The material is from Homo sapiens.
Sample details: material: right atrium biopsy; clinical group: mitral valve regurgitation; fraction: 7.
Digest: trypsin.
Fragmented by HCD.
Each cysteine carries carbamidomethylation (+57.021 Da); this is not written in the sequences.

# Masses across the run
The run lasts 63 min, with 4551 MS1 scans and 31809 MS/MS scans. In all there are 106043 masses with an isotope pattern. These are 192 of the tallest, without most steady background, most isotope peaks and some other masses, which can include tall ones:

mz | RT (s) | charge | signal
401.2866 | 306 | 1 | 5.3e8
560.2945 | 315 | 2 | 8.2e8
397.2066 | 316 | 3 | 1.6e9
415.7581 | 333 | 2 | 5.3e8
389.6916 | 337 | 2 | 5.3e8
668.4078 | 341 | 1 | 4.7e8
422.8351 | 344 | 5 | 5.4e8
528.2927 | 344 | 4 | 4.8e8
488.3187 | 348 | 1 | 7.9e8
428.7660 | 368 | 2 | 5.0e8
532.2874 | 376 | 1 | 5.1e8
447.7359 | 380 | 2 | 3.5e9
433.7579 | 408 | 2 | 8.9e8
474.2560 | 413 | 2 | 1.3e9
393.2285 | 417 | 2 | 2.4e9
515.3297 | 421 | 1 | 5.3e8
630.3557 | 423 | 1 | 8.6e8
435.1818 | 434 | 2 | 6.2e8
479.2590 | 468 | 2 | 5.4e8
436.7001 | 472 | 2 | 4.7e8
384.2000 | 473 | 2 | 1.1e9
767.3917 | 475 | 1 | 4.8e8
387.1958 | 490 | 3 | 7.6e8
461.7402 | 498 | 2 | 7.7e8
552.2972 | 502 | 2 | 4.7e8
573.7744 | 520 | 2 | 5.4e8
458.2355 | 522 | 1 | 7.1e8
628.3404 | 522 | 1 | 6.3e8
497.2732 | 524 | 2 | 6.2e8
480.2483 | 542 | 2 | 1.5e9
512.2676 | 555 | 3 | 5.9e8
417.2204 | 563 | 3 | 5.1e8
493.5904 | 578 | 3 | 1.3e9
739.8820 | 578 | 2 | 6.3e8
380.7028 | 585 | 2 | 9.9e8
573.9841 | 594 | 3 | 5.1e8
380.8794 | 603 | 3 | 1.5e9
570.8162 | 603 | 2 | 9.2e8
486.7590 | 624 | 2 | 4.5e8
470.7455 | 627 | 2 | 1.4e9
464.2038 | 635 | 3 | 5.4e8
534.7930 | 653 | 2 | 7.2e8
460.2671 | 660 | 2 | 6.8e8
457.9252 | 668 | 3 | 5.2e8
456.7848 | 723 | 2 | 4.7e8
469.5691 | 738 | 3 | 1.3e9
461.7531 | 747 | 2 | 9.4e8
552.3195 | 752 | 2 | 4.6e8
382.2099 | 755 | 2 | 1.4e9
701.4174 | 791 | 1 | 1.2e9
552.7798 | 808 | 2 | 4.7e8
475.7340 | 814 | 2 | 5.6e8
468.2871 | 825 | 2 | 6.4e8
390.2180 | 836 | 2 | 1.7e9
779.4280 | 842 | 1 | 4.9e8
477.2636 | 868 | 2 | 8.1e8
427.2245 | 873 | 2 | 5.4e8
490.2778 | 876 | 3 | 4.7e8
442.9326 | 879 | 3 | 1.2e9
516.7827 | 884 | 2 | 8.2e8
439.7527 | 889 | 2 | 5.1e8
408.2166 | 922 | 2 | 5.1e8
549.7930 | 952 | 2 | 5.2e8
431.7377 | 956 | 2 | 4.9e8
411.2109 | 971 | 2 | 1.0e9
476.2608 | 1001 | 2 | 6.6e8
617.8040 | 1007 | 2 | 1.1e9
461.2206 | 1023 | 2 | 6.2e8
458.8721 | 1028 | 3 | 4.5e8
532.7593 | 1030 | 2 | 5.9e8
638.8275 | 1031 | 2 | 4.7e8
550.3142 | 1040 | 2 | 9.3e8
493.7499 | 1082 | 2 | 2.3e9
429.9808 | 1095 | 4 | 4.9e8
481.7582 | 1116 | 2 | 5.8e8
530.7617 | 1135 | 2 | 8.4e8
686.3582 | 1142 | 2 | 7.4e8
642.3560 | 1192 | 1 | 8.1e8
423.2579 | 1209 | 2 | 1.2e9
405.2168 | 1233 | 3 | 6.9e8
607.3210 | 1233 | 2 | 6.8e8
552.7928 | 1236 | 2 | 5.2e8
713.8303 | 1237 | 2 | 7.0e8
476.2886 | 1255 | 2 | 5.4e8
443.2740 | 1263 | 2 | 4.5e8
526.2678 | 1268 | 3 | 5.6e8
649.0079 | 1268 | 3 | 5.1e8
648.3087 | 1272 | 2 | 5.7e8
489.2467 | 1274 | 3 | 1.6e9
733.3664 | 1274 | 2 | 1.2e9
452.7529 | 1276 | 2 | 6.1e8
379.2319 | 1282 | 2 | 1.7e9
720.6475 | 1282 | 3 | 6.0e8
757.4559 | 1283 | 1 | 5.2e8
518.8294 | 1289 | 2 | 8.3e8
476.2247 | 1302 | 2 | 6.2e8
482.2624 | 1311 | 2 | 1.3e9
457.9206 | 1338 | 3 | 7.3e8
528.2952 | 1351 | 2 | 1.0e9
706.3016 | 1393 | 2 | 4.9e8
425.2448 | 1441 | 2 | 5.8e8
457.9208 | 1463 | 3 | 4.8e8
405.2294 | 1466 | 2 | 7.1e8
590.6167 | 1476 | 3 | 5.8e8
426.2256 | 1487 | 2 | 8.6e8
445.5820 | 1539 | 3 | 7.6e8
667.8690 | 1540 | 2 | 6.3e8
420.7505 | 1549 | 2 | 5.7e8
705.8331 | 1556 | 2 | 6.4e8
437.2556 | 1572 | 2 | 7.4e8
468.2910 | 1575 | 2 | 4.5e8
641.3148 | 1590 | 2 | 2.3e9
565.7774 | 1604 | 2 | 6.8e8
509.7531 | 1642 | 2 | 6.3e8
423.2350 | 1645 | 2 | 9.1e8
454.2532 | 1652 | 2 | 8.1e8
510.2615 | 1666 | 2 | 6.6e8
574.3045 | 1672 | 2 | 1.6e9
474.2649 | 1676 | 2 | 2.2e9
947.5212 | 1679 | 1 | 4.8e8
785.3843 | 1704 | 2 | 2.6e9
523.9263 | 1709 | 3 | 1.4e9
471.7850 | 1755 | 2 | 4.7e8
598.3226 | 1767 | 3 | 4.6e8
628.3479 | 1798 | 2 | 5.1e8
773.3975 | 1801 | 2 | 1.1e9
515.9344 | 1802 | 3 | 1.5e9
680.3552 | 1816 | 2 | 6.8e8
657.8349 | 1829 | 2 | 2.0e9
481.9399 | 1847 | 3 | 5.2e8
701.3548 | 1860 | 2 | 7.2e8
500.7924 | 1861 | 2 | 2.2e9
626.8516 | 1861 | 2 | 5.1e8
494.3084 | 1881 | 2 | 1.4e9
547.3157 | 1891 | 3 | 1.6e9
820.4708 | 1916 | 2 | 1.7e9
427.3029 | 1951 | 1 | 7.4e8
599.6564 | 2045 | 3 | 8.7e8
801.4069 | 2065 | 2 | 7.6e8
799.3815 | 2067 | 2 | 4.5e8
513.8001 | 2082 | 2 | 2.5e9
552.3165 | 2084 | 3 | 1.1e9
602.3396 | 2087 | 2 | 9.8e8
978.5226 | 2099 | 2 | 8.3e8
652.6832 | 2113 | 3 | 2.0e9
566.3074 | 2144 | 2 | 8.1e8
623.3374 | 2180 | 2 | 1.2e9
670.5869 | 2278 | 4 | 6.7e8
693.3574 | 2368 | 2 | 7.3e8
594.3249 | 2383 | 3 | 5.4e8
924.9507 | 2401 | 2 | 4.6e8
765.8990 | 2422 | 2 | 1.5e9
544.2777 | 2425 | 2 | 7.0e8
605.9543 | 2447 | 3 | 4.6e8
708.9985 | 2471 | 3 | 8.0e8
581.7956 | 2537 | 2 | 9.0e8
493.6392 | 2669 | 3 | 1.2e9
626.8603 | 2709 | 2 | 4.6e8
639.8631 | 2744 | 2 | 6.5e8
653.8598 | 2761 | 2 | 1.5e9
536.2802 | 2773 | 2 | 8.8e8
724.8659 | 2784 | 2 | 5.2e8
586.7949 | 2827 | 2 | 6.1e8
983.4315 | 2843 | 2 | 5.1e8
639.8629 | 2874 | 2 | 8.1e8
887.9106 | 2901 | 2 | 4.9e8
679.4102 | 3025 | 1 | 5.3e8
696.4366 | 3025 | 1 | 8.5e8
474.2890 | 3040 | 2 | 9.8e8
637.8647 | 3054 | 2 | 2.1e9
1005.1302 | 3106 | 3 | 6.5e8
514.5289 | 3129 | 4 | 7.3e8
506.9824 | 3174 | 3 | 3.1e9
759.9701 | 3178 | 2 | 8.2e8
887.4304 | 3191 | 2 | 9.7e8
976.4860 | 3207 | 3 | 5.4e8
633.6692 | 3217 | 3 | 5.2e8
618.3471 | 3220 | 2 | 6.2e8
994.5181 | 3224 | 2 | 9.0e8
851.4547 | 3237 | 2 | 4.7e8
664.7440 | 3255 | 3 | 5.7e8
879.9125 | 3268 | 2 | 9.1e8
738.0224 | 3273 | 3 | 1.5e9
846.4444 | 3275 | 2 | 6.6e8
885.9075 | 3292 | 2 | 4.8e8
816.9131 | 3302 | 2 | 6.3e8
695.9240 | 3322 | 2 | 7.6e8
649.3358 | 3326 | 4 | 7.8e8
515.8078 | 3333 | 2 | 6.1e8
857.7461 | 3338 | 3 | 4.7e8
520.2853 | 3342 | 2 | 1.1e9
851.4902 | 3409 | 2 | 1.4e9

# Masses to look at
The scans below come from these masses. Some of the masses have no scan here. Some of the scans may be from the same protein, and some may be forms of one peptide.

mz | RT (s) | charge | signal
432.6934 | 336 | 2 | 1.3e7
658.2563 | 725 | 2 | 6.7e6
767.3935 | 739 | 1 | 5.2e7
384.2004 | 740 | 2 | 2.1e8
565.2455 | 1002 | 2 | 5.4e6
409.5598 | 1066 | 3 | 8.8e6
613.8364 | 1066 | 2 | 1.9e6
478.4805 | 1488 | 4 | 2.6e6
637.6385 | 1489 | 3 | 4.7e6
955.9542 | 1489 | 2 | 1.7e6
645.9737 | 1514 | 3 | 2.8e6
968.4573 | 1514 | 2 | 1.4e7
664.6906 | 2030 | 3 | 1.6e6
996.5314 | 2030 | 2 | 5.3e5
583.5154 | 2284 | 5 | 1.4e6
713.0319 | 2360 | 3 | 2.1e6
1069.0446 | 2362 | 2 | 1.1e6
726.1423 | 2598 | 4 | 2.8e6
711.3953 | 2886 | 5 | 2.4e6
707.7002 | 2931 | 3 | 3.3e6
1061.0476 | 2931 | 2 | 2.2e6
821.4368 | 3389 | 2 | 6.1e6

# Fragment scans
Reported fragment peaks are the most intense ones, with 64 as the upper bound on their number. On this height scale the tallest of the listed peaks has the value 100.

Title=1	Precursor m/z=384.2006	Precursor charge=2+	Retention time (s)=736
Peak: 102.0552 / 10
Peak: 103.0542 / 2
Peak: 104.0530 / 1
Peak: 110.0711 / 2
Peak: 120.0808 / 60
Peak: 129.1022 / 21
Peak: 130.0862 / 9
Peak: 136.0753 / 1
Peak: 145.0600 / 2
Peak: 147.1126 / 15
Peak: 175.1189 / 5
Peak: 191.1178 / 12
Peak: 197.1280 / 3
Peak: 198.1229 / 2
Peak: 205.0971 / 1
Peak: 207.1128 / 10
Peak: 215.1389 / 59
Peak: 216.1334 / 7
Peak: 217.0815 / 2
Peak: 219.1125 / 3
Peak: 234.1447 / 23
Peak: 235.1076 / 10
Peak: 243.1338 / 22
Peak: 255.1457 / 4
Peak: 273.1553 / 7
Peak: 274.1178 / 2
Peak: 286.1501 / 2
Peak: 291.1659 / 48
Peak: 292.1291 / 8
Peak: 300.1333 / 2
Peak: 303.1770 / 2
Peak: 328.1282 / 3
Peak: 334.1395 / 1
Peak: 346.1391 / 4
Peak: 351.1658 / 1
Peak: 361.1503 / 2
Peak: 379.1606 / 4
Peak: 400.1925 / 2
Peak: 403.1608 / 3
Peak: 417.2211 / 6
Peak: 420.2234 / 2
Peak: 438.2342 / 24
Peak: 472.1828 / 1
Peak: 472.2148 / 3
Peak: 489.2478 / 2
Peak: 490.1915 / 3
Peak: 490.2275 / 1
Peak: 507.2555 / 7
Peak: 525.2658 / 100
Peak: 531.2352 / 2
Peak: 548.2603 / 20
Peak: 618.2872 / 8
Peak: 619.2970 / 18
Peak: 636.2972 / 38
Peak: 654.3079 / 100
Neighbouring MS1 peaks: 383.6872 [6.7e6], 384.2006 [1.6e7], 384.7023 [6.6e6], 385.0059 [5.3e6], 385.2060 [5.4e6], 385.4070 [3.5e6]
Likeliest peptide: IESFGSK - 99%
Ions assigned: 102.0552 E immonium | 120.0808 F immonium | 129.1022 y1-H2O | 130.0862 y1-NH3 | 145.0600 internal GS | 147.1126 y1 | 205.0971 internal FG | 207.1128 internal SF-CO | 215.1389 a2 | 216.1334 y2-H2O | 217.0815 internal ES | 234.1447 y2 | 235.1076 internal SF | 243.1338 b2 | 273.1553 y3-H2O | 274.1178 internal SFG-H2O | 291.1659 y3 | 292.1291 internal SFG | 379.1606 internal SFGS | 420.2234 y4-H2O | 438.2342 y4 | 507.2555 y5-H2O | 525.2658 y5 | 636.2972 y6-H2O | 654.3079 y6

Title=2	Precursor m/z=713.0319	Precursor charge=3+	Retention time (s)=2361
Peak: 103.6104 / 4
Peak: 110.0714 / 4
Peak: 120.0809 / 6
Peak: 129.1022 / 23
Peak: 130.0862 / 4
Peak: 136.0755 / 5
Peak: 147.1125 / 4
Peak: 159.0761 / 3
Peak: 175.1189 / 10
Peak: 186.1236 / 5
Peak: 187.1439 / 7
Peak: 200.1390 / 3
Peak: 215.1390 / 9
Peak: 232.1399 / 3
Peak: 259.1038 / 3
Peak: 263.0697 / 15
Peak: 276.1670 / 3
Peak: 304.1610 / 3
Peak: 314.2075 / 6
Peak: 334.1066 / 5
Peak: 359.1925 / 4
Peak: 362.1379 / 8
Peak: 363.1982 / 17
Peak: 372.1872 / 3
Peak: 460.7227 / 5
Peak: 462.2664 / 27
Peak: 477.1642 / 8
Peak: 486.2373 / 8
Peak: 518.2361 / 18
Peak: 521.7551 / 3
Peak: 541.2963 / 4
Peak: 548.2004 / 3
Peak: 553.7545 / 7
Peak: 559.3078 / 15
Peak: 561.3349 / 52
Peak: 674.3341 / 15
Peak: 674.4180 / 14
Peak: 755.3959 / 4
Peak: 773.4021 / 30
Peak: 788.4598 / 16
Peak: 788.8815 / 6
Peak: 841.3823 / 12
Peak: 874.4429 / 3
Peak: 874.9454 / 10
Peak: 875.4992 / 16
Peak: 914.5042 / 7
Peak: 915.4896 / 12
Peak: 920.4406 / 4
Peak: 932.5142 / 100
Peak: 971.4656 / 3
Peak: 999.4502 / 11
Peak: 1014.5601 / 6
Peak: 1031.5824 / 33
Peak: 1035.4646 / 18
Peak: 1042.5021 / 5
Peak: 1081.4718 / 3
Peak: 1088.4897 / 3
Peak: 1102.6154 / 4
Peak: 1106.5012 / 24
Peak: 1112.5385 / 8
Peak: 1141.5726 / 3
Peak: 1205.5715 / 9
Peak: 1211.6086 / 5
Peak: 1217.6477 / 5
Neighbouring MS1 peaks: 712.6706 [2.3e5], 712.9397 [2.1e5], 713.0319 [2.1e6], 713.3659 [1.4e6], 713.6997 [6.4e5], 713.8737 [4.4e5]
Likeliest peptide: KTESIDVM(ox)DAVGSNIVVSTR - 99%
Ions assigned: 175.1189 y1 | 259.1038 internal GSN | 263.0697 internal M(ox)D | 276.1670 y2 | 334.1066 internal M(ox)DA | 359.1925 b3 | 362.1379 internal DVM(ox) | 363.1982 y3 | 372.1872 internal GSNI | 460.7227 b8++ | 462.2664 y4 | 477.1642 internal DVM(ox)D | 518.2361 b9++ | 541.2963 b5-H2O | 553.7545 b10++ | 559.3078 b5 | 561.3349 y5 | 674.3341 b6 | 674.4180 y6 | 755.3959 b7-H2O | 773.4021 b7 | 788.4598 y7 | 788.8815 b15++ | 875.4992 y8 | 914.5042 y9-H2O | 915.4896 y9-NH3 | 920.4406 b8 | 932.5142 y9 | 971.4656 b9-CH4SO | 1014.5601 y10-NH3 | 1031.5824 y10 | 1035.4646 b9 | 1042.5021 b10-CH4SO | 1088.4897 b10-H2O | 1102.6154 y11 | 1106.5012 b10 | 1141.5726 b11-CH4SO | 1205.5715 b11 | 1217.6477 y12

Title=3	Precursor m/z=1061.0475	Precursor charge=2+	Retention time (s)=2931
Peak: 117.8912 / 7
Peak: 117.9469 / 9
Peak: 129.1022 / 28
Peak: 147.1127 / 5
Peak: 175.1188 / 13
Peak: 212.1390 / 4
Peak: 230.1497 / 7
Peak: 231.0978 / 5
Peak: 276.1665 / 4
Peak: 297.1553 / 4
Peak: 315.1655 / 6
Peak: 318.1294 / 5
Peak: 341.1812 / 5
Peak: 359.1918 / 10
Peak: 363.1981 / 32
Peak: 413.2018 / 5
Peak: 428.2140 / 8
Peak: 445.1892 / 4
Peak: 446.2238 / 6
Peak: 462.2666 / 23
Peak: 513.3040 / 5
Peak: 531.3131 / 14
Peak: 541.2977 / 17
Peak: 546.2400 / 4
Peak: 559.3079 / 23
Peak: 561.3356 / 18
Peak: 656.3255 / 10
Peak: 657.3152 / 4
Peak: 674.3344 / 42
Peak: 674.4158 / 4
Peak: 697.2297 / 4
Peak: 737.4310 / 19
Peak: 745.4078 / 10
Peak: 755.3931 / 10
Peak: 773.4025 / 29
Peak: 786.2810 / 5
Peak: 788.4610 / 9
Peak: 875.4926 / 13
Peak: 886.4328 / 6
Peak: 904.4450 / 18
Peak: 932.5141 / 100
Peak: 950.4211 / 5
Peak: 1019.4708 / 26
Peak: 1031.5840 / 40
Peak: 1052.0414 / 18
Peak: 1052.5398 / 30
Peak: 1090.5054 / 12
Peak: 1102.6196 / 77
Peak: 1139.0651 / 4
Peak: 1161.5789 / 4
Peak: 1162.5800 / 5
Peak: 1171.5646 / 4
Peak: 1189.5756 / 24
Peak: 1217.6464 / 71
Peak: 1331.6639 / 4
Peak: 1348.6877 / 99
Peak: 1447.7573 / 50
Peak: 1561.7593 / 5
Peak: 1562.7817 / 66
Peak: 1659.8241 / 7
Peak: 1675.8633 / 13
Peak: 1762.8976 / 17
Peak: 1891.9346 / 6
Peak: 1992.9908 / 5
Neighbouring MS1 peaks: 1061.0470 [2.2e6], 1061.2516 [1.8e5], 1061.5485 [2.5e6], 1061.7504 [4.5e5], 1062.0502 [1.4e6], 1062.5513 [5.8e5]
Against scan 2, this peptide measures about 15.99 Da lighter. The peaks in common include scan 2's y5, y6, y7, y8, y9, y10, y11 and y12. Moved by the same mass: scan 2's b8 to 904.4450, b9 to 1019.4708, b10 to 1090.5054, b11 to 1189.5756.
Likeliest peptide: KTESIDVMDAVGSNIVVSTR - 99%
Ions assigned: 175.1188 y1 | 212.1390 b2-H2O | 230.1497 b2 | 231.0978 internal TE | 276.1665 y2 | 297.1553 internal SNI-H2O | 315.1655 internal SNI | 318.1294 internal TES | 341.1812 b3-H2O | 359.1918 b3 | 363.1981 y3 | 428.2140 b4-H2O | 445.1892 internal ESID | 446.2238 b4 | 462.2666 y4 | 531.3131 a5 | 541.2977 b5-H2O | 559.3079 b5 | 561.3356 y5 | 656.3255 b6-H2O | 674.3344 b6 | 674.4158 y6 | 745.4078 a7 | 755.3931 b7-H2O | 773.4025 b7 | 788.4610 y7 | 875.4926 y8 | 886.4328 b8-H2O | 904.4450 b8 | 932.5141 y9 | 1019.4708 b9 | 1031.5840 y10 | 1052.0414 prec-H2O++ | 1052.5398 prec-NH3++ | 1090.5054 b10 | 1102.6196 y11 | 1161.5789 a11 | 1162.5800 a11 isotope | 1171.5646 b11-H2O | 1189.5756 b11 | 1217.6464 y12 | 1331.6639 y13-NH3 | 1348.6877 y13 | 1447.7573 y14 | 1562.7817 y15 | 1659.8241 b16 | 1675.8633 y16 | 1762.8976 y17 | 1891.9346 y18 | 1992.9908 y19

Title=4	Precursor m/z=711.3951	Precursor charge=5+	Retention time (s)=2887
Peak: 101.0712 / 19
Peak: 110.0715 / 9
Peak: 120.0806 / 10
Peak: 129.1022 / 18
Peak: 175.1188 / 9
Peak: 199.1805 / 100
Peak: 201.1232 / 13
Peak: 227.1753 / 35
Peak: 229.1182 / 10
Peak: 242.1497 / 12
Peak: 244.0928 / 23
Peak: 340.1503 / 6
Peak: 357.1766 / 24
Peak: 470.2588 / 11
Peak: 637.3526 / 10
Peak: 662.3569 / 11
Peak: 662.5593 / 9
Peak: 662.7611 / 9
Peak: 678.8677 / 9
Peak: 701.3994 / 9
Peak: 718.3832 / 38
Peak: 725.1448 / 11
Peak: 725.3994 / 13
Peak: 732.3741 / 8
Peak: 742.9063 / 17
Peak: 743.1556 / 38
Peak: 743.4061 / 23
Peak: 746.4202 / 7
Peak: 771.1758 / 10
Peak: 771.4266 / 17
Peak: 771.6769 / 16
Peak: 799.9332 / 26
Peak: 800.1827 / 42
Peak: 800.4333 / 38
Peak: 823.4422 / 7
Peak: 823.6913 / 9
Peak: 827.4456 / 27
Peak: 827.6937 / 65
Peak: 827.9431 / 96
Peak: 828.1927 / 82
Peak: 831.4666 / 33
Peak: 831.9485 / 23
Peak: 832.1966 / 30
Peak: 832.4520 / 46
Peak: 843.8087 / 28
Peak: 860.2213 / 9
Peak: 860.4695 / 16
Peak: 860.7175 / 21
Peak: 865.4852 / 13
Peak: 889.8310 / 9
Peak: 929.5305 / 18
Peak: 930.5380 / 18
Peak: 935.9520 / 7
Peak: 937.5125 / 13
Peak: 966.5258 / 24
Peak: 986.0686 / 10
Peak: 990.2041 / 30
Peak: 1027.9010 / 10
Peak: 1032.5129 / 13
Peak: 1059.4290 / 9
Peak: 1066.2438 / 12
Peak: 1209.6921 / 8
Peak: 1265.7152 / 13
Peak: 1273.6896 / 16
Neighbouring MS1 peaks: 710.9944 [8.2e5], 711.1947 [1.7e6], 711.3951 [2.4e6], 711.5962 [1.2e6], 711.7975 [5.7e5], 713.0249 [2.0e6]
Likeliest peptide: ILQDIASGSHPFSQVLKEAKKPM(ox)VVLGSSALQR at M+2 - 95%
Ions assigned: 101.0712 Q immonium | 110.0715 H immonium | 120.0806 F immonium | 175.1188 y1 | 199.1805 a2 | 227.1753 b2 | 357.1766 internal LQD | 470.2588 b4 | 637.3526 y12++ | 701.3994 y13++ | 718.3832 y7 | 732.3741 b14-H2O++ | 831.4666 y8 | 843.8087 y23+++ | 865.4852 y16++ | 929.5305 y17++ | 930.5380 y9 | 937.5125 y26+++ | 966.5258 y27+++ | 986.0686 y18++ | 990.2041 y28+++ | 1027.9010 y29+++ | 1066.2438 y30+++ | 1209.6921 y12-CH4SO | 1273.6896 y12

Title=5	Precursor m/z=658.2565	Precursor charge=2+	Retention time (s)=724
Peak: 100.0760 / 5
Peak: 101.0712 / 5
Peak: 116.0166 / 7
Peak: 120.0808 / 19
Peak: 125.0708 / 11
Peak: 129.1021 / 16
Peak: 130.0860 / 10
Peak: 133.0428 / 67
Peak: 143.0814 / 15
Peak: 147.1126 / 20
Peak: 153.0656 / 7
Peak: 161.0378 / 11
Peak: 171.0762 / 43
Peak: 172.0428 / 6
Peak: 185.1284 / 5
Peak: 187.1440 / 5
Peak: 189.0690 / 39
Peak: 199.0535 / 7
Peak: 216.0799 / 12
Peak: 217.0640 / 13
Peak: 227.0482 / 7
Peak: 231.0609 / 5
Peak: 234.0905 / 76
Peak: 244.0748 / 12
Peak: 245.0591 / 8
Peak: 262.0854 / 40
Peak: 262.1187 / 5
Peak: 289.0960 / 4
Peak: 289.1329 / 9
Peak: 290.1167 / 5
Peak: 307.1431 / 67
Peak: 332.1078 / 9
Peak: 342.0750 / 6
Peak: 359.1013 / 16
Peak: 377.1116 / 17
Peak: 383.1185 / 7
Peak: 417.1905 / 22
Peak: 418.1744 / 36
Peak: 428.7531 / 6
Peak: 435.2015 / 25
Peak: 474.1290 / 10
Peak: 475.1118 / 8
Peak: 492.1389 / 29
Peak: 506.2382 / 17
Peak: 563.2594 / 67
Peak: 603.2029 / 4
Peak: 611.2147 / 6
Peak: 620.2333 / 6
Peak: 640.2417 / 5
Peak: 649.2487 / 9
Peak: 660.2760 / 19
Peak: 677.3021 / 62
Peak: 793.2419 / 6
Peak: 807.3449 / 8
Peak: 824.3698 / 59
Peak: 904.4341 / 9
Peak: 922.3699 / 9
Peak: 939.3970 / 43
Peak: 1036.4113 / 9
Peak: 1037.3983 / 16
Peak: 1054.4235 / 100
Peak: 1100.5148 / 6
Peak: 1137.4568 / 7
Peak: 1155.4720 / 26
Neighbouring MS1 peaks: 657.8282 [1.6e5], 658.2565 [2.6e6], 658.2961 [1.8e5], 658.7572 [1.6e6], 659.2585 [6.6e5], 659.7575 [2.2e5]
Likeliest peptide: CTDDFNGAQCK - 99%
Ions assigned: 101.0712 Q immonium | 120.0808 F immonium | 129.1021 y1-H2O | 130.0860 y1-NH3 | 133.0428 a1 | 147.1126 y1 | 231.0609 internal DD | 234.0905 a2 | 244.0748 b2-H2O | 262.0854 b2 | 262.1187 internal FN | 289.0960 internal QC | 289.1329 y2-H2O | 290.1167 y2-NH3 | 307.1431 y2 | 332.1078 internal TDD | 359.1013 b3-H2O | 377.1116 b3 | 417.1905 y3-H2O | 418.1744 y3-NH3 | 435.2015 y3 | 474.1290 b4-H2O | 492.1389 b4 | 506.2382 y4 | 563.2594 y5 | 649.2487 prec-H2O++ | 660.2760 y6-NH3 | 677.3021 y6 | 793.2419 b7-NH3 | 807.3449 y7-NH3 | 824.3698 y7 | 922.3699 y8-NH3 | 939.3970 y8 | 1036.4113 y9-H2O | 1037.3983 y9-NH3 | 1054.4235 y9 | 1137.4568 y10-H2O | 1155.4720 y10

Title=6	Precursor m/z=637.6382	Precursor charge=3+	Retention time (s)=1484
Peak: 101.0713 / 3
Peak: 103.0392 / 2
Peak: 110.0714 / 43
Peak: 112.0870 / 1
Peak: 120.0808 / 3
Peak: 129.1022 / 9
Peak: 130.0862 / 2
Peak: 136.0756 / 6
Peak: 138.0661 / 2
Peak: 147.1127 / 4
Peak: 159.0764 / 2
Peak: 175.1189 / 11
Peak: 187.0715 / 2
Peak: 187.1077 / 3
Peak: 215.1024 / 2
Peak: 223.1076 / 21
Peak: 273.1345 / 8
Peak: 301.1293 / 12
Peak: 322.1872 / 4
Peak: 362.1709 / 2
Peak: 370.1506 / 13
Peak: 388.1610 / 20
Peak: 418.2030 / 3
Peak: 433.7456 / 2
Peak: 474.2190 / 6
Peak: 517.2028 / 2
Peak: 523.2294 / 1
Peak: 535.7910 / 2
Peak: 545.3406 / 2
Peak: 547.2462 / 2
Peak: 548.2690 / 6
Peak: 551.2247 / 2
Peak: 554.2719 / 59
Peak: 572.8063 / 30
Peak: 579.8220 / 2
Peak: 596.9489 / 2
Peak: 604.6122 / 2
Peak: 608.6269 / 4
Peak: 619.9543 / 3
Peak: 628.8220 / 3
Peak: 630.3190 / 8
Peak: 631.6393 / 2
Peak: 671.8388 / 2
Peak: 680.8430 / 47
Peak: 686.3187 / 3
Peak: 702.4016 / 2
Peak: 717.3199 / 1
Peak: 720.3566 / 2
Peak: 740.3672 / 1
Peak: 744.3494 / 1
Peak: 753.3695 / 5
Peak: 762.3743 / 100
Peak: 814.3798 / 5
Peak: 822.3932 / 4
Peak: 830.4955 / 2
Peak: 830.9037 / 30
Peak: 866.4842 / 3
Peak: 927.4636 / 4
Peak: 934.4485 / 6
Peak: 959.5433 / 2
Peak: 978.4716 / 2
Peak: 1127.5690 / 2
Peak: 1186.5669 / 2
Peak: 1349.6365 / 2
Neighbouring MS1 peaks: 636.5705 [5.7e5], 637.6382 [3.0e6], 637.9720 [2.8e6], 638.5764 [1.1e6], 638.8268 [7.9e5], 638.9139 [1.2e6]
Likeliest peptide: SYHYTDSLLQRENER - 99%
Ions assigned: 101.0713 Q immonium | 110.0714 H immonium | 112.0870 R-NH3 immonium | 136.0756 Y immonium | 175.1189 y1 | 223.1076 a2 | 273.1345 internal YH-CO | 301.1293 internal YH | 370.1506 b3-H2O | 388.1610 b3 | 418.2030 y3 | 517.2028 internal HYTD | 523.2294 a4 | 547.2462 y4 | 551.2247 b4 | 554.2719 y13+++ | 572.8063 y9++ | 608.6269 y14+++ | 630.3190 y10++ | 631.6393 prec-H2O+++ | 671.8388 y11-H2O++ | 680.8430 y11++ | 686.3187 y5-NH3 | 753.3695 y12-H2O++ | 762.3743 y12++ | 814.3798 y6-NH3 | 822.3932 y13-NH3++ | 830.9037 y13++ | 927.4636 y7-NH3 | 1127.5690 y9-NH3

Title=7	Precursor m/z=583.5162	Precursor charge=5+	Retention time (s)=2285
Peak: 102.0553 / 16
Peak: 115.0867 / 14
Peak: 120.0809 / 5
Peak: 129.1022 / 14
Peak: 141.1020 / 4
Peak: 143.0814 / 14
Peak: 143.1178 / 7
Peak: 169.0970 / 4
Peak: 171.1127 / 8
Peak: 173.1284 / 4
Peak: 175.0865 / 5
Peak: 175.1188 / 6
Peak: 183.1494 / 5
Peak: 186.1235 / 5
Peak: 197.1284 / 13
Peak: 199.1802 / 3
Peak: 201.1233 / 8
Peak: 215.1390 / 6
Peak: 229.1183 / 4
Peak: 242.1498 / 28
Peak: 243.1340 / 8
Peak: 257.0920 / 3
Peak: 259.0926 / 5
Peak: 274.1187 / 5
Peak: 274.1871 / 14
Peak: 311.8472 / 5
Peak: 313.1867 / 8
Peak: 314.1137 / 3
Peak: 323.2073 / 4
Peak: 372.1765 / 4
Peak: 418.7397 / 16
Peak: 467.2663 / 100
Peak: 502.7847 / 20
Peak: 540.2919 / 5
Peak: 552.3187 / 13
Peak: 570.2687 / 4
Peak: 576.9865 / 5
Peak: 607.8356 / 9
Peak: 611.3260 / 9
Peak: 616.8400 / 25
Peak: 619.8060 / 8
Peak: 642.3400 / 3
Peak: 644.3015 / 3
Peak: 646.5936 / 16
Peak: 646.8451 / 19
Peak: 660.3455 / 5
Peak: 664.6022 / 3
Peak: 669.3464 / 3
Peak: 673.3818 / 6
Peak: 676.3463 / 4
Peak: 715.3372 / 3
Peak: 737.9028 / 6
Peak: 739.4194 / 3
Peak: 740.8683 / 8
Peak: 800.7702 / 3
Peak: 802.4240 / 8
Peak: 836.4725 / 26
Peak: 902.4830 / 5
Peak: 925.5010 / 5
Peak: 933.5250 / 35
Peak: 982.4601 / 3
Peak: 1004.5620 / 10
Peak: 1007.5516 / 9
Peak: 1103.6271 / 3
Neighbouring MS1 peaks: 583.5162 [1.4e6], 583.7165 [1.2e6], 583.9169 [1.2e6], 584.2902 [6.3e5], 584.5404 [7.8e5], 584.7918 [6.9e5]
Likeliest peptide: AAVAW(ox)EAGKPLSIEEIEVAPPKAHEVR - 70%
Ions assigned: 102.0553 E immonium | 115.0867 a2 | 141.1020 internal AP-CO | 143.0814 b2 | 143.1178 internal AV-CO | 169.0970 internal AP | 171.1127 internal AV | 173.1284 internal LS-CO | 175.1188 y1 | 186.1235 internal GK | 201.1233 internal LS | 215.1390 internal IE-CO | 229.1183 internal EV | 242.1498 b3 | 243.1340 internal IE | 259.0926 internal EE | 274.1187 internal AW(ox) | 274.1871 y2 | 311.8472 y8+++ | 313.1867 b4 | 323.2073 internal PPK | 372.1765 internal IEE | 418.7397 y7++ | 467.2663 y8++ | 502.7847 y9++ | 540.2919 y4 | 552.3187 y10++ | 607.8356 y11-H2O++ | 611.3260 y5 | 616.8400 y11++ | 644.3015 b6 | 660.3455 internal PPKAHE | 669.3464 internal PLSIEE | 673.3818 y12++ | 715.3372 b7 | 737.9028 y13++ | 739.4194 y6 | 802.4240 y14++ | 836.4725 y7 | 902.4830 y16++ | 933.5250 y8 | 1004.5620 y9 | 1007.5516 y18++ | 1103.6271 y10

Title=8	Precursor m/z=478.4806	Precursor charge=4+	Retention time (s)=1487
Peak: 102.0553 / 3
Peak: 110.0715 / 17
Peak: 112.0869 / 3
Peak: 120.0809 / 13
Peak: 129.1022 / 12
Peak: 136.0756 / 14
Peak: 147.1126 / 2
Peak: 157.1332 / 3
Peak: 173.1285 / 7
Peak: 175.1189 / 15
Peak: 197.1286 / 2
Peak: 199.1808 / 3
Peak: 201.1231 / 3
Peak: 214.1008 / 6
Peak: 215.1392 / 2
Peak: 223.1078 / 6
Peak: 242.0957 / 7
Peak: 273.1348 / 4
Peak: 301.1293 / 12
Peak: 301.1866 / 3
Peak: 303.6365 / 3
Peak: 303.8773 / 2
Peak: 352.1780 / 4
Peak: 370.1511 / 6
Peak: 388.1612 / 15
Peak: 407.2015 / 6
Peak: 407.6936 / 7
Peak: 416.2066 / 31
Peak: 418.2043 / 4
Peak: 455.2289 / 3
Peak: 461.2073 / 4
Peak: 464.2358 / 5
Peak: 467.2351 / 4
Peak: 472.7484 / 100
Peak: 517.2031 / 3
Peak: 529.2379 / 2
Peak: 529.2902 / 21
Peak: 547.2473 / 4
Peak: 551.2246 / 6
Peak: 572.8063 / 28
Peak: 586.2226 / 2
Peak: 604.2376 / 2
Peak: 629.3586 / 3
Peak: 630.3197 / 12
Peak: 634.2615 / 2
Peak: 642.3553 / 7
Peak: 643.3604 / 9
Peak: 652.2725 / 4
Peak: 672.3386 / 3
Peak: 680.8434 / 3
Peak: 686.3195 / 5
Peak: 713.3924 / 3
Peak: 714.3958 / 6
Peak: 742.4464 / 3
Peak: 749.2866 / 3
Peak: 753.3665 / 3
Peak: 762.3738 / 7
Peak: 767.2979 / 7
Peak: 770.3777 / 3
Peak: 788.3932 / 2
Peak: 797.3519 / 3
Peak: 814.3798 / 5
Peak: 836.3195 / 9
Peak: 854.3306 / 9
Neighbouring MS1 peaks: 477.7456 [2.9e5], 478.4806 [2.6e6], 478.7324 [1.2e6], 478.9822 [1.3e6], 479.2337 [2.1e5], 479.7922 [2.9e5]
Same neutral mass as scan 6, in a different charge state and at about the same time. The peaks in common include scan 6's b4, y1, y3, y4, y9++, y10++, y11++ and y12++.
Likeliest peptide: SYHYTDSLLQRENER - 99%
Ions assigned: 102.0553 E immonium | 110.0715 H immonium | 112.0869 R-NH3 immonium | 136.0756 Y immonium | 173.1285 internal SL-CO | 175.1189 y1 | 201.1231 internal SL | 223.1078 a2 | 273.1348 internal YH-CO | 301.1293 internal YH | 352.1780 y5++ | 370.1511 b3-H2O | 388.1612 b3 | 407.2015 y6-H2O++ | 407.6936 y6-NH3++ | 416.2066 y6++ | 418.2043 y3 | 464.2358 y7-NH3++ | 472.7484 y7++ | 517.2031 internal HYTD | 529.2379 y4-H2O | 529.2902 y8++ | 547.2473 y4 | 551.2246 b4 | 572.8063 y9++ | 630.3197 y10++ | 634.2615 b5-H2O | 652.2725 b5 | 680.8434 y11++ | 686.3195 y5-NH3 | 749.2866 b6-H2O | 753.3665 y12-H2O++ | 762.3738 y12++ | 767.2979 b6 | 814.3798 y6-NH3 | 836.3195 b7-H2O | 854.3306 b7

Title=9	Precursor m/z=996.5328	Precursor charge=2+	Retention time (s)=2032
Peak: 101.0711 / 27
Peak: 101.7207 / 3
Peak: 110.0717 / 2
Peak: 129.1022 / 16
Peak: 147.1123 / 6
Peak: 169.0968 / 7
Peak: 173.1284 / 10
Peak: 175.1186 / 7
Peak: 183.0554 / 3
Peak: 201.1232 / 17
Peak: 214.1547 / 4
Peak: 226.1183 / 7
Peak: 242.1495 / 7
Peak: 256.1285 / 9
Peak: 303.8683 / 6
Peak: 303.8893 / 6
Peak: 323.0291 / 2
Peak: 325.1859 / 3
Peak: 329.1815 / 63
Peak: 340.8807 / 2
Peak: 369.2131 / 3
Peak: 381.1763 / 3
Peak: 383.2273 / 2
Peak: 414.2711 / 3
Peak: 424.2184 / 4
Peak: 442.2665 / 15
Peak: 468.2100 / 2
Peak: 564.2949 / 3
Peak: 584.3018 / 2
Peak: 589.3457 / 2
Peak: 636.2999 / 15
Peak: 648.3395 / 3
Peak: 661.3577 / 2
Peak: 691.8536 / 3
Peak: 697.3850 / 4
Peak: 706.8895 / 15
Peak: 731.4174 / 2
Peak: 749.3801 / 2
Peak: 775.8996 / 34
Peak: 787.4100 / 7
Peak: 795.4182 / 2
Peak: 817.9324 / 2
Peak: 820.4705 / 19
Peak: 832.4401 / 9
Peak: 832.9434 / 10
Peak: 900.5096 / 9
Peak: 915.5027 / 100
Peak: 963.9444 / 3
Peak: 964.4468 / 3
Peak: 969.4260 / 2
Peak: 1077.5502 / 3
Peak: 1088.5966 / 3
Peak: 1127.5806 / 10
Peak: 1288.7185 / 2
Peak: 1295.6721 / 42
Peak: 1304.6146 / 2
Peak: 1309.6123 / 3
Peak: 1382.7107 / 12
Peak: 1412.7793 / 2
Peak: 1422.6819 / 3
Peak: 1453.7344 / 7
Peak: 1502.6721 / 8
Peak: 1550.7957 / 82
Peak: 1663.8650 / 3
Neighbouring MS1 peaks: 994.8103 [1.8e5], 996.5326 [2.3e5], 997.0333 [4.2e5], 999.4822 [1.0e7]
Likeliest peptide: SLQLPASPAPDPSPRPAYK - 99%
Ions assigned: 101.0711 Q immonium | 129.1022 y1-H2O | 147.1123 y1 | 169.0968 internal PA | 173.1284 a2 | 201.1232 b2 | 214.1547 internal LQ-CO | 242.1495 internal LQ | 256.1285 internal PAS | 329.1815 b3 | 369.2131 internal LPAS | 381.1763 internal PAPD | 414.2711 a4 | 424.2184 internal PASPA | 442.2665 b4 | 564.2949 y10++ | 648.3395 y12++ | 691.8536 y13++ | 697.3850 b7 | 731.4174 y6 | 749.3801 b15-NH3++ | 775.8996 y15++ | 832.4401 y16++ | 832.9434 b17-H2O++ | 915.5027 y8 | 1077.5502 b11 | 1127.5806 y10 | 1295.6721 y12 | 1382.7107 y13 | 1453.7344 y14 | 1550.7957 y15 | 1663.8650 y16

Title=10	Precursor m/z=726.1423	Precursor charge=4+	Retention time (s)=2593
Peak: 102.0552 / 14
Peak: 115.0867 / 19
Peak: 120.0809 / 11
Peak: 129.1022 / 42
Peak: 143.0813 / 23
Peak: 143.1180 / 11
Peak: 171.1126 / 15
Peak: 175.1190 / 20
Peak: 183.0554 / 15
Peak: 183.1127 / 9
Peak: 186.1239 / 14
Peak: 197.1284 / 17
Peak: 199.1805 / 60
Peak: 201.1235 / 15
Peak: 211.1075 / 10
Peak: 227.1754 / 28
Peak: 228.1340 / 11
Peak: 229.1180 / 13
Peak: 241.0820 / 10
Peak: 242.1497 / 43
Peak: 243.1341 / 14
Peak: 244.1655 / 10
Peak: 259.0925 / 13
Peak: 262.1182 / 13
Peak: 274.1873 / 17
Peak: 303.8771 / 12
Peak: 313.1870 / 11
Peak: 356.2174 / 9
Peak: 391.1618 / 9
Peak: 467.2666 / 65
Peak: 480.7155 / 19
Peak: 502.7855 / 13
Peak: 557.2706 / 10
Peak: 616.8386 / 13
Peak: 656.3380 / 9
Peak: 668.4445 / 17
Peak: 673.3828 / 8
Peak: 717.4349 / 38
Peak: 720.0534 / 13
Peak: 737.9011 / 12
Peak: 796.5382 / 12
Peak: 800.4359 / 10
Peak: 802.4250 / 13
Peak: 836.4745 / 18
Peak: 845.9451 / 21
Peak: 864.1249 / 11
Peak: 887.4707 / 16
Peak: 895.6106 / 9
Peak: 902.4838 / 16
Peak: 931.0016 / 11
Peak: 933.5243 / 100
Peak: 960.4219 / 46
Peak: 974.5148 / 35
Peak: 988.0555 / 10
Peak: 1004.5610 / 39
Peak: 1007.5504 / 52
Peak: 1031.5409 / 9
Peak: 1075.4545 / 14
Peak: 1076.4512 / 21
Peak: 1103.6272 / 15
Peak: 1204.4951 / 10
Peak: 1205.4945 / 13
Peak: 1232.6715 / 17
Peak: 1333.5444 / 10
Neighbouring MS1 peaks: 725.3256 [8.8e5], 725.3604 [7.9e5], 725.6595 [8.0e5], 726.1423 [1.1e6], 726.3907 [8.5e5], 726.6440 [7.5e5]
Likeliest peptide: AAVAW(kyn)EAGKPLSIEEIEVAPPKAHEVR - 80%
Ions assigned: 102.0552 E immonium | 115.0867 a2 | 143.0813 b2 | 143.1180 internal AV-CO | 171.1126 internal AV | 175.1190 y1 | 183.1127 internal LS-H2O | 186.1239 internal GK | 201.1235 internal LS | 211.1075 internal EV-H2O | 229.1180 internal EV | 241.0820 internal EE-H2O | 242.1497 b3 | 243.1341 internal IE | 259.0925 internal EE | 262.1182 internal AW(kyn) | 274.1873 y2 | 313.1870 b4 | 391.1618 internal AW(kyn)E | 467.2666 y8++ | 502.7855 y9++ | 616.8386 y11++ | 673.3828 y12++ | 737.9011 y13++ | 800.4359 y22+++ | 802.4250 y14++ | 836.4745 y7 | 887.4707 y24+++ | 902.4838 y16++ | 933.5243 y8 | 1004.5610 y9 | 1007.5504 y18++ | 1103.6272 y10 | 1232.6715 y11

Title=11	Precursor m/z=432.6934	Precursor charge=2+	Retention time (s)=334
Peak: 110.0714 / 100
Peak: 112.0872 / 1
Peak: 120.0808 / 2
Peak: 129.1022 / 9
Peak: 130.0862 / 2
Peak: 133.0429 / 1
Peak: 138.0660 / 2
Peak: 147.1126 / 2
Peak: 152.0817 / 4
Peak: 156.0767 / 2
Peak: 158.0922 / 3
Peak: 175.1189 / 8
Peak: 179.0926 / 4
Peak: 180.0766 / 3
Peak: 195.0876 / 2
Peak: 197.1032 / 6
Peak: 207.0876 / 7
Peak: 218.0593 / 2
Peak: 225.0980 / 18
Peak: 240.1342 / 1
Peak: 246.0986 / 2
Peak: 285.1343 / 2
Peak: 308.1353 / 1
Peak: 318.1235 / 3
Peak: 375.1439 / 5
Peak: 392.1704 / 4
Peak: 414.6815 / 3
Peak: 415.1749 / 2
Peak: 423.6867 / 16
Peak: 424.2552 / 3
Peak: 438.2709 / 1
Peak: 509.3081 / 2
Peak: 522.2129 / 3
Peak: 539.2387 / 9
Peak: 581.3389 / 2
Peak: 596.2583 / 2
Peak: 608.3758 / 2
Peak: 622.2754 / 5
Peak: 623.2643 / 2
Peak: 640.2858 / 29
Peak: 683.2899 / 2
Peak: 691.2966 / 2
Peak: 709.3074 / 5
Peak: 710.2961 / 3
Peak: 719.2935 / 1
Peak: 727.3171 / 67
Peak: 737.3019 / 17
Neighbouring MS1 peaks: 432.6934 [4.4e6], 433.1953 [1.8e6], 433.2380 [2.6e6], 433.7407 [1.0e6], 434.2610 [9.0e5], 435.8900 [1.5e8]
Likeliest peptide: HSTFGCR - 99%
Ions assigned: 110.0714 H immonium | 112.0872 R-NH3 immonium | 120.0808 F immonium | 133.0429 C(cam) immonium | 158.0922 y1-NH3 | 175.1189 y1 | 197.1032 a2 | 207.0876 b2-H2O | 218.0593 internal GC | 225.0980 b2 | 308.1353 b3-H2O | 318.1235 y2-NH3 | 375.1439 y3-NH3 | 392.1704 y3 | 423.6867 prec-H2O++ | 522.2129 y4-NH3 | 539.2387 y4 | 622.2754 y5-H2O | 623.2643 y5-NH3 | 640.2858 y5 | 709.3074 y6-H2O | 710.2961 y6-NH3 | 727.3171 y6

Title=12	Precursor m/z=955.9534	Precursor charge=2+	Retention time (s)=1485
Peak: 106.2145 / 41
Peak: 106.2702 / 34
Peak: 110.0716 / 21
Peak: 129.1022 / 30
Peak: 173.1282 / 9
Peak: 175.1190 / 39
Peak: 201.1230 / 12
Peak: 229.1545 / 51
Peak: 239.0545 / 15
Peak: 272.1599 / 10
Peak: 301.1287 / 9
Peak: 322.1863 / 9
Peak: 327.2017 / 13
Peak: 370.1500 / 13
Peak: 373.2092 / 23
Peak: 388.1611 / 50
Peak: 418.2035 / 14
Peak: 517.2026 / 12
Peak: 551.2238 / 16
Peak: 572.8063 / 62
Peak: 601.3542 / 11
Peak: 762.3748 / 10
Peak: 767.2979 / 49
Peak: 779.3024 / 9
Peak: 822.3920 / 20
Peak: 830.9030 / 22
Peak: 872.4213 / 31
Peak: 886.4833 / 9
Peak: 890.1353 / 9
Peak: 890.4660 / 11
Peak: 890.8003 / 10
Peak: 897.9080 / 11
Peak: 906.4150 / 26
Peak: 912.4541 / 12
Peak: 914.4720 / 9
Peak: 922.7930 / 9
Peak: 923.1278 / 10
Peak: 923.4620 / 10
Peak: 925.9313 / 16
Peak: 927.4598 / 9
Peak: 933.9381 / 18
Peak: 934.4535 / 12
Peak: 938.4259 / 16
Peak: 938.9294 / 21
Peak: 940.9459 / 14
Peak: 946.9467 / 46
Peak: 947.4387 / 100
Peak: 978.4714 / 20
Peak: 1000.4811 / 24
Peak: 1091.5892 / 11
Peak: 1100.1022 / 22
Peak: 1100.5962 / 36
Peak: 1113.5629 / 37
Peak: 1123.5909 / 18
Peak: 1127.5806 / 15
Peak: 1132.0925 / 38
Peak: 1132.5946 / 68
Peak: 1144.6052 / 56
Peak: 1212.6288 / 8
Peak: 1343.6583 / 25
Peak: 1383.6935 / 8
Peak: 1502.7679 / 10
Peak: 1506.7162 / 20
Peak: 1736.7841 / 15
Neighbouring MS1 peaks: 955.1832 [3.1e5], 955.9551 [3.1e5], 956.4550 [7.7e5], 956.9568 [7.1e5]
The same neutral mass as scan 6, at another charge and at about the same time. Recurring here: that scan's b3, b4, y1, y3, y9++, y12++ and y13++.
Likeliest peptide: SYHYTDSLLQRENER - 99%
Ions assigned: 110.0716 H immonium | 173.1282 internal SL-CO | 175.1190 y1 | 201.1230 internal SL | 301.1287 internal YH | 370.1500 b3-H2O | 388.1611 b3 | 418.2035 y3 | 517.2026 internal HYTD | 551.2238 b4 | 572.8063 y9++ | 762.3748 y12++ | 767.2979 b6 | 822.3920 y13-NH3++ | 830.9030 y13++ | 927.4598 y7-NH3 | 946.9467 prec-H2O++ | 947.4387 prec-NH3++ | 1127.5806 y9-NH3 | 1144.6052 y9 | 1343.6583 y11-NH3 | 1506.7162 y12-NH3 | 1736.7841 b14

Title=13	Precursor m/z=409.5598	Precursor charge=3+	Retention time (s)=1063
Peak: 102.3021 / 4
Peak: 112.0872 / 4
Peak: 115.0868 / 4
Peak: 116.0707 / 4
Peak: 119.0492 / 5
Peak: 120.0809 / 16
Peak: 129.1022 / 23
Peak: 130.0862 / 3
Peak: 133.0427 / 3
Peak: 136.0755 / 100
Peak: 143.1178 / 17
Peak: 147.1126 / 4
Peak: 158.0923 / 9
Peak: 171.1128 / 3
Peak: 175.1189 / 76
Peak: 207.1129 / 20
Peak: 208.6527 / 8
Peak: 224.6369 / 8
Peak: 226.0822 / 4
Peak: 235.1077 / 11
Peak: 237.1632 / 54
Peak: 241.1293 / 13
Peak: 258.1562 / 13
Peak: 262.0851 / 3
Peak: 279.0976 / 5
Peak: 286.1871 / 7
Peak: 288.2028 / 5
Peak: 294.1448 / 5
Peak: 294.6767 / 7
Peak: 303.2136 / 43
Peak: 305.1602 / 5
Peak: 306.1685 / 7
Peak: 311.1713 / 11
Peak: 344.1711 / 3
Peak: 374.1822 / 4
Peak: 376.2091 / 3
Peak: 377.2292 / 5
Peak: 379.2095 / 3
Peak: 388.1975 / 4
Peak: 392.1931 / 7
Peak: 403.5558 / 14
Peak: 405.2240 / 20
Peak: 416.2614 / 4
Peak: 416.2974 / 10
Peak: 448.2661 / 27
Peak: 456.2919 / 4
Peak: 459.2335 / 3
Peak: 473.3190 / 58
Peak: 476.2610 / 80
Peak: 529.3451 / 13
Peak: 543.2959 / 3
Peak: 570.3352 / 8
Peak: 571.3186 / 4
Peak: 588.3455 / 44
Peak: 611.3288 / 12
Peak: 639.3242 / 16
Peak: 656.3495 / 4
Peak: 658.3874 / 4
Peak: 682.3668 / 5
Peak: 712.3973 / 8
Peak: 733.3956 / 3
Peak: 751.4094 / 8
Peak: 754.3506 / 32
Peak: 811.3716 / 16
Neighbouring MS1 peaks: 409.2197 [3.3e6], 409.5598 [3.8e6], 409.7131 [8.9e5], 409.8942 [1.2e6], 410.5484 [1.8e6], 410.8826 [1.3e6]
Likeliest peptide: TRFAYDGLKR - 99%
Ions assigned: 112.0872 R-NH3 immonium | 120.0809 F immonium | 136.0755 Y immonium | 143.1178 internal GL-CO | 158.0923 y1-NH3 | 171.1128 internal GL | 175.1189 y1 | 207.1129 internal AY-CO | 208.6527 y3++ | 235.1077 internal AY | 237.1632 y4++ | 241.1293 b2-NH3 | 258.1562 b2 | 279.0976 internal YD | 286.1871 y2-NH3 | 294.6767 y5++ | 303.2136 y2 | 376.2091 y6++ | 377.2292 a3 | 388.1975 b3-NH3 | 403.5558 prec-H2O+++ | 405.2240 b3 | 416.2974 y3 | 448.2661 a4 | 456.2919 y4-NH3 | 459.2335 b4-NH3 | 473.3190 y4 | 476.2610 b4 | 570.3352 y5-H2O | 571.3186 y5-NH3 | 588.3455 y5 | 611.3288 a5 | 639.3242 b5 | 733.3956 y6-H2O | 751.4094 y6 | 754.3506 b6 | 811.3716 b7

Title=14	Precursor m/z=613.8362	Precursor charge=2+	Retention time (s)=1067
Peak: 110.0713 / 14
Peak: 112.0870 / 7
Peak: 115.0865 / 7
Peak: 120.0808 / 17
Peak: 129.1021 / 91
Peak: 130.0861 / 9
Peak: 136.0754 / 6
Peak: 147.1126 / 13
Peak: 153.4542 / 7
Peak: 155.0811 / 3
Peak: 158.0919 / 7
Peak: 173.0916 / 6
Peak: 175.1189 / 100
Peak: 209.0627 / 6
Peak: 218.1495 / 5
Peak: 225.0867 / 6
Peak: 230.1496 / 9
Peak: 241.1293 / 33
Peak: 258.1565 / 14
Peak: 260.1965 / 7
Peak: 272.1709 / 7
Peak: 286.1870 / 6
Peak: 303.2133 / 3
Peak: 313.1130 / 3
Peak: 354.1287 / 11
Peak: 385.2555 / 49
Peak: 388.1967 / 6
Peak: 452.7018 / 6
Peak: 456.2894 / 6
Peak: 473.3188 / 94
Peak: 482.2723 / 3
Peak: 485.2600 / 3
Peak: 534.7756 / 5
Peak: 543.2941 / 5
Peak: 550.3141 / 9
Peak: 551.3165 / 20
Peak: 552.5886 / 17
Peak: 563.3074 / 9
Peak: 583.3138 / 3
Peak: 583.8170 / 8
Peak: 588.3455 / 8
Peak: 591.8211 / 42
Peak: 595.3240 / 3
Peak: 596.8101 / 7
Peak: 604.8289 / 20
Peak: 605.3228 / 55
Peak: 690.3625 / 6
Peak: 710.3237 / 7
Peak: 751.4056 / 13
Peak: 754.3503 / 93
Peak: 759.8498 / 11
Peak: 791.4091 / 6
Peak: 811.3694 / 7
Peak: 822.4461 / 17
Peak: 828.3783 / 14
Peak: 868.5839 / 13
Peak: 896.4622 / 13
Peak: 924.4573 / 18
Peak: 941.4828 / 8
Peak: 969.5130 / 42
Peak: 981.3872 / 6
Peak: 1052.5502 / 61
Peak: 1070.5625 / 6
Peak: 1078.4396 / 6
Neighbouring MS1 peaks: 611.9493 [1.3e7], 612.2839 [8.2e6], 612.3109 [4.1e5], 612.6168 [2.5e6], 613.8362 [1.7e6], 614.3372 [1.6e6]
Same neutral mass as scan 13, at another charge and at about the same time. The peaks in common include scan 13's b2, b6, b7, y1, y2, y4, y5 and y6.
Likeliest peptide: TRFAYDGLKR - 99%
Ions assigned: 112.0870 R-NH3 immonium | 120.0808 F immonium | 136.0754 Y immonium | 158.0919 y1-NH3 | 175.1189 y1 | 241.1293 b2-NH3 | 258.1565 b2 | 286.1870 y2-NH3 | 303.2133 y2 | 388.1967 b3-NH3 | 456.2894 y4-NH3 | 473.3188 y4 | 485.2600 y8++ | 563.3074 y9++ | 588.3455 y5 | 604.8289 prec-H2O++ | 605.3228 prec-NH3++ | 751.4056 y6 | 754.3503 b6 | 811.3694 b7 | 822.4461 y7 | 896.4622 a8 | 924.4573 b8 | 969.5130 y8 | 1052.5502 b9

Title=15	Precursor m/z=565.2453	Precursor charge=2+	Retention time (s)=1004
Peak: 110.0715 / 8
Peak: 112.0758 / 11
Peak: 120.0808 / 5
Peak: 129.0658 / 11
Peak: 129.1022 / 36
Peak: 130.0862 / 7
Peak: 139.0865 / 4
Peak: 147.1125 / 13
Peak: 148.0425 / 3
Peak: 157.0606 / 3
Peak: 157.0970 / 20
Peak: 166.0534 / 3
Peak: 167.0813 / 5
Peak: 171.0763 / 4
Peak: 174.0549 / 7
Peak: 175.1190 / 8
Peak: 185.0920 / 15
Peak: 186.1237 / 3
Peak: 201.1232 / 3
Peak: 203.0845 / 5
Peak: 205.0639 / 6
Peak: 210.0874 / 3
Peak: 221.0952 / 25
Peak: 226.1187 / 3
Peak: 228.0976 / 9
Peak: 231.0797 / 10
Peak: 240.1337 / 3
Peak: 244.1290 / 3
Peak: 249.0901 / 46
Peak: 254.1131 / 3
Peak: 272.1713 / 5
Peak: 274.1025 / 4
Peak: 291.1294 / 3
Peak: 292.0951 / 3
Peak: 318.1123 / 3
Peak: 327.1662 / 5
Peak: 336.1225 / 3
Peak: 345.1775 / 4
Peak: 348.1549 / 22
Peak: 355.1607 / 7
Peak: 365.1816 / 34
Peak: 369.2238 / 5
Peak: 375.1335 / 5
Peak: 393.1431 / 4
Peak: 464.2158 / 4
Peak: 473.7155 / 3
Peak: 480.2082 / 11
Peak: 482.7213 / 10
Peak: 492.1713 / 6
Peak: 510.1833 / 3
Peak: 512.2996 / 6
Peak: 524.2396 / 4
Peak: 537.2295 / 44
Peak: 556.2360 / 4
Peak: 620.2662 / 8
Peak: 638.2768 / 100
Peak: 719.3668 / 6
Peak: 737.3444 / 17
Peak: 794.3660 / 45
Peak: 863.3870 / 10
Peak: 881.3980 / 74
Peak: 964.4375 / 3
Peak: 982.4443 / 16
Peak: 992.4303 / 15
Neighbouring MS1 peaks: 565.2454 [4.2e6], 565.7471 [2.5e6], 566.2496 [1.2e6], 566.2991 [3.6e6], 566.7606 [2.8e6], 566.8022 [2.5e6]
Likeliest peptide: M(ox)TSGVTGDW(diox)K - 90%
Ions assigned: 129.1022 y1-H2O | 130.0862 y1-NH3 | 147.1125 y1 | 157.0970 internal GV | 185.0920 b2-CH4SO | 201.1232 internal VT | 221.0952 a2 | 226.1187 internal SGV-H2O | 231.0797 b2-H2O | 244.1290 internal SGV | 249.0901 b2 | 274.1025 internal TGD | 318.1123 b3-H2O | 336.1225 b3 | 345.1775 internal TSGV | 348.1549 y2-NH3 | 365.1816 y2 | 375.1335 b4-H2O | 393.1431 b4 | 480.2082 y3 | 482.7213 y9-H2O++ | 492.1713 internal TGDW(diox) | 537.2295 y4 | 556.2360 prec-H2O++ | 620.2662 y5-H2O | 638.2768 y5 | 737.3444 y6 | 794.3660 y7 | 863.3870 y8-H2O | 881.3980 y8 | 964.4375 y9-H2O | 982.4443 y9

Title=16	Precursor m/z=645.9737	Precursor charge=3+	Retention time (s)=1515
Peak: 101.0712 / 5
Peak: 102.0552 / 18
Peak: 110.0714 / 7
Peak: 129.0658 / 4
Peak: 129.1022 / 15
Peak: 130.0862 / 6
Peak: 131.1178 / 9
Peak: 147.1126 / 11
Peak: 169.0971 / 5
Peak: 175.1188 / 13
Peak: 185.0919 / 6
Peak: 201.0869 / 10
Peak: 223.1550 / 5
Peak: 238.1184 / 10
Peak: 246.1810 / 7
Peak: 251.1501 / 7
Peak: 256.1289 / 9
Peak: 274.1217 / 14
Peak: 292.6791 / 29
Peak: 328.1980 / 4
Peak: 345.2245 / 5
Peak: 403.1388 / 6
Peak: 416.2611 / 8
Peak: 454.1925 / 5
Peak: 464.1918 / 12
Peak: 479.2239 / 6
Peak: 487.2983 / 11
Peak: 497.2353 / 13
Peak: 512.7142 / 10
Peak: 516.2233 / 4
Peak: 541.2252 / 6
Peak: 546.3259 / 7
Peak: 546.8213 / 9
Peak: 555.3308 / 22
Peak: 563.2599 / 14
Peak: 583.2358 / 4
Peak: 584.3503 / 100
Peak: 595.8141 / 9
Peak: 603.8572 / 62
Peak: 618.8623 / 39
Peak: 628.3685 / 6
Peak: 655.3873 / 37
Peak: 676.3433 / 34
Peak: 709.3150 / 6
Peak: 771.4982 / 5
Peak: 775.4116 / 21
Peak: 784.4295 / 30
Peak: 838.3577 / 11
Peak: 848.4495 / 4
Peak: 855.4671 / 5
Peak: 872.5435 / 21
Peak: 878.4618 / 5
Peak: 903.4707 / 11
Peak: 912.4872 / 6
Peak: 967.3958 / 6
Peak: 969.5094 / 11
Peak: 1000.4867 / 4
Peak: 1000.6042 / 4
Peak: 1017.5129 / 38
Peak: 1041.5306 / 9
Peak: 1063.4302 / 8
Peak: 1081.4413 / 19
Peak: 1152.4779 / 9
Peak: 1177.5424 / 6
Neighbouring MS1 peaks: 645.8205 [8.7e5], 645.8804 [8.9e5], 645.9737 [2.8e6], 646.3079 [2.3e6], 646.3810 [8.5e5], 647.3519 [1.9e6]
Likeliest peptide: SPAPGSPDEEGGAEAPAAGIR - 99%
Ions assigned: 101.0712 internal GA-CO | 102.0552 E immonium | 129.0658 internal GA | 169.0971 internal PA | 175.1188 y1 | 185.0919 b2 | 201.0869 internal AE | 238.1184 b3-H2O | 256.1289 b3 | 292.6791 y6++ | 328.1980 y7++ | 345.2245 y3 | 416.2611 y4 | 454.1925 internal PGSPD | 479.2239 b6-H2O | 487.2983 y5 | 497.2353 b6 | 583.2358 internal PGSPDE | 584.3503 y6 | 655.3873 y7 | 709.3150 b8 | 784.4295 y8 | 838.3577 b9 | 855.4671 y9 | 912.4872 y10 | 967.3958 b10 | 969.5094 y11 | 1063.4302 b12-H2O | 1081.4413 b12 | 1152.4779 b13
Probably mixed in: ICNQVLVCER (2+), giving 274.1217 b2 | 464.1918 y3 | 516.2233 b4 | 563.2599 y4 | 676.3433 y5 | 775.4116 y6 | 903.4707 y7 | 1017.5129 y8 | 1177.5424 y9

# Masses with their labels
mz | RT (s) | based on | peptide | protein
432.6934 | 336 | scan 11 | HSTFGCR | SYNM
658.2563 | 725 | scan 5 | CTDDFNGAQCK | PSMC3
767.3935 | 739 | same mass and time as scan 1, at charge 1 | IESFGSK | PPIF
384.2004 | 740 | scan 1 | IESFGSK | PPIF
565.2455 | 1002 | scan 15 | M(ox)TSGVTGDW(diox)K | NDUFS1
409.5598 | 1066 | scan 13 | TRFAYDGLKR | NDUFS1
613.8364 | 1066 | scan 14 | TRFAYDGLKR | NDUFS1
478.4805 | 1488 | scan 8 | SYHYTDSLLQRENER | SYNM
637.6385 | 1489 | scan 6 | SYHYTDSLLQRENER | SYNM
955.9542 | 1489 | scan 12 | SYHYTDSLLQRENER | SYNM
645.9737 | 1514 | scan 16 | SPAPGSPDEEGGAEAPAAGIR | SYNM
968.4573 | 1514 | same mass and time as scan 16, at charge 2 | SPAPGSPDEEGGAEAPAAGIR | SYNM
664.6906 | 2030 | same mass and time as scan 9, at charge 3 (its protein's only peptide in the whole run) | SLQLPASPAPDPSPRPAYK | PLEKHA6 (rests on one peptide)
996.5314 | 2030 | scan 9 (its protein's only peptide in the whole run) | SLQLPASPAPDPSPRPAYK | PLEKHA6 (rests on one peptide)
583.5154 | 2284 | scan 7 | AAVAW(ox)EAGKPLSIEEIEVAPPKAHEVR (uncertain) | ADH5, if the peptide is right
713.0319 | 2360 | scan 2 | KTESIDVM(ox)DAVGSNIVVSTR | NDUFS1
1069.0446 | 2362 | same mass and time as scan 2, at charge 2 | KTESIDVM(ox)DAVGSNIVVSTR | NDUFS1
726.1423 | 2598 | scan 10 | AAVAW(kyn)EAGKPLSIEEIEVAPPKAHEVR (uncertain) | ADH5, if the peptide is right
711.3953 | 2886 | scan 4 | ILQDIASGSHPFSQVLKEAKKPM(ox)VVLGSSALQR at M+2 | NDUFS1
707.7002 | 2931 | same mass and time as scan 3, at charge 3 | KTESIDVMDAVGSNIVVSTR | NDUFS1
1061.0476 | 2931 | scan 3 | KTESIDVMDAVGSNIVVSTR | NDUFS1
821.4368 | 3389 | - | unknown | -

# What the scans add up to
- Scans 2, 3, 4, 13, 14 and 15: 4 peptides of NADH-ubiquinone oxidoreductase 75 kDa subunit, mitochondrial (NDUFS1, P28331). These scans cover residues 247-266, 290-299, 451-483 and 502-511 of its 727 residues.
- Scans 6, 8, 11, 12 and 16: 3 peptides of Synemin (SYNM, O15061). These scans cover residues 341-355, 1044-1064 and 1220-1226 of its 1565 residues.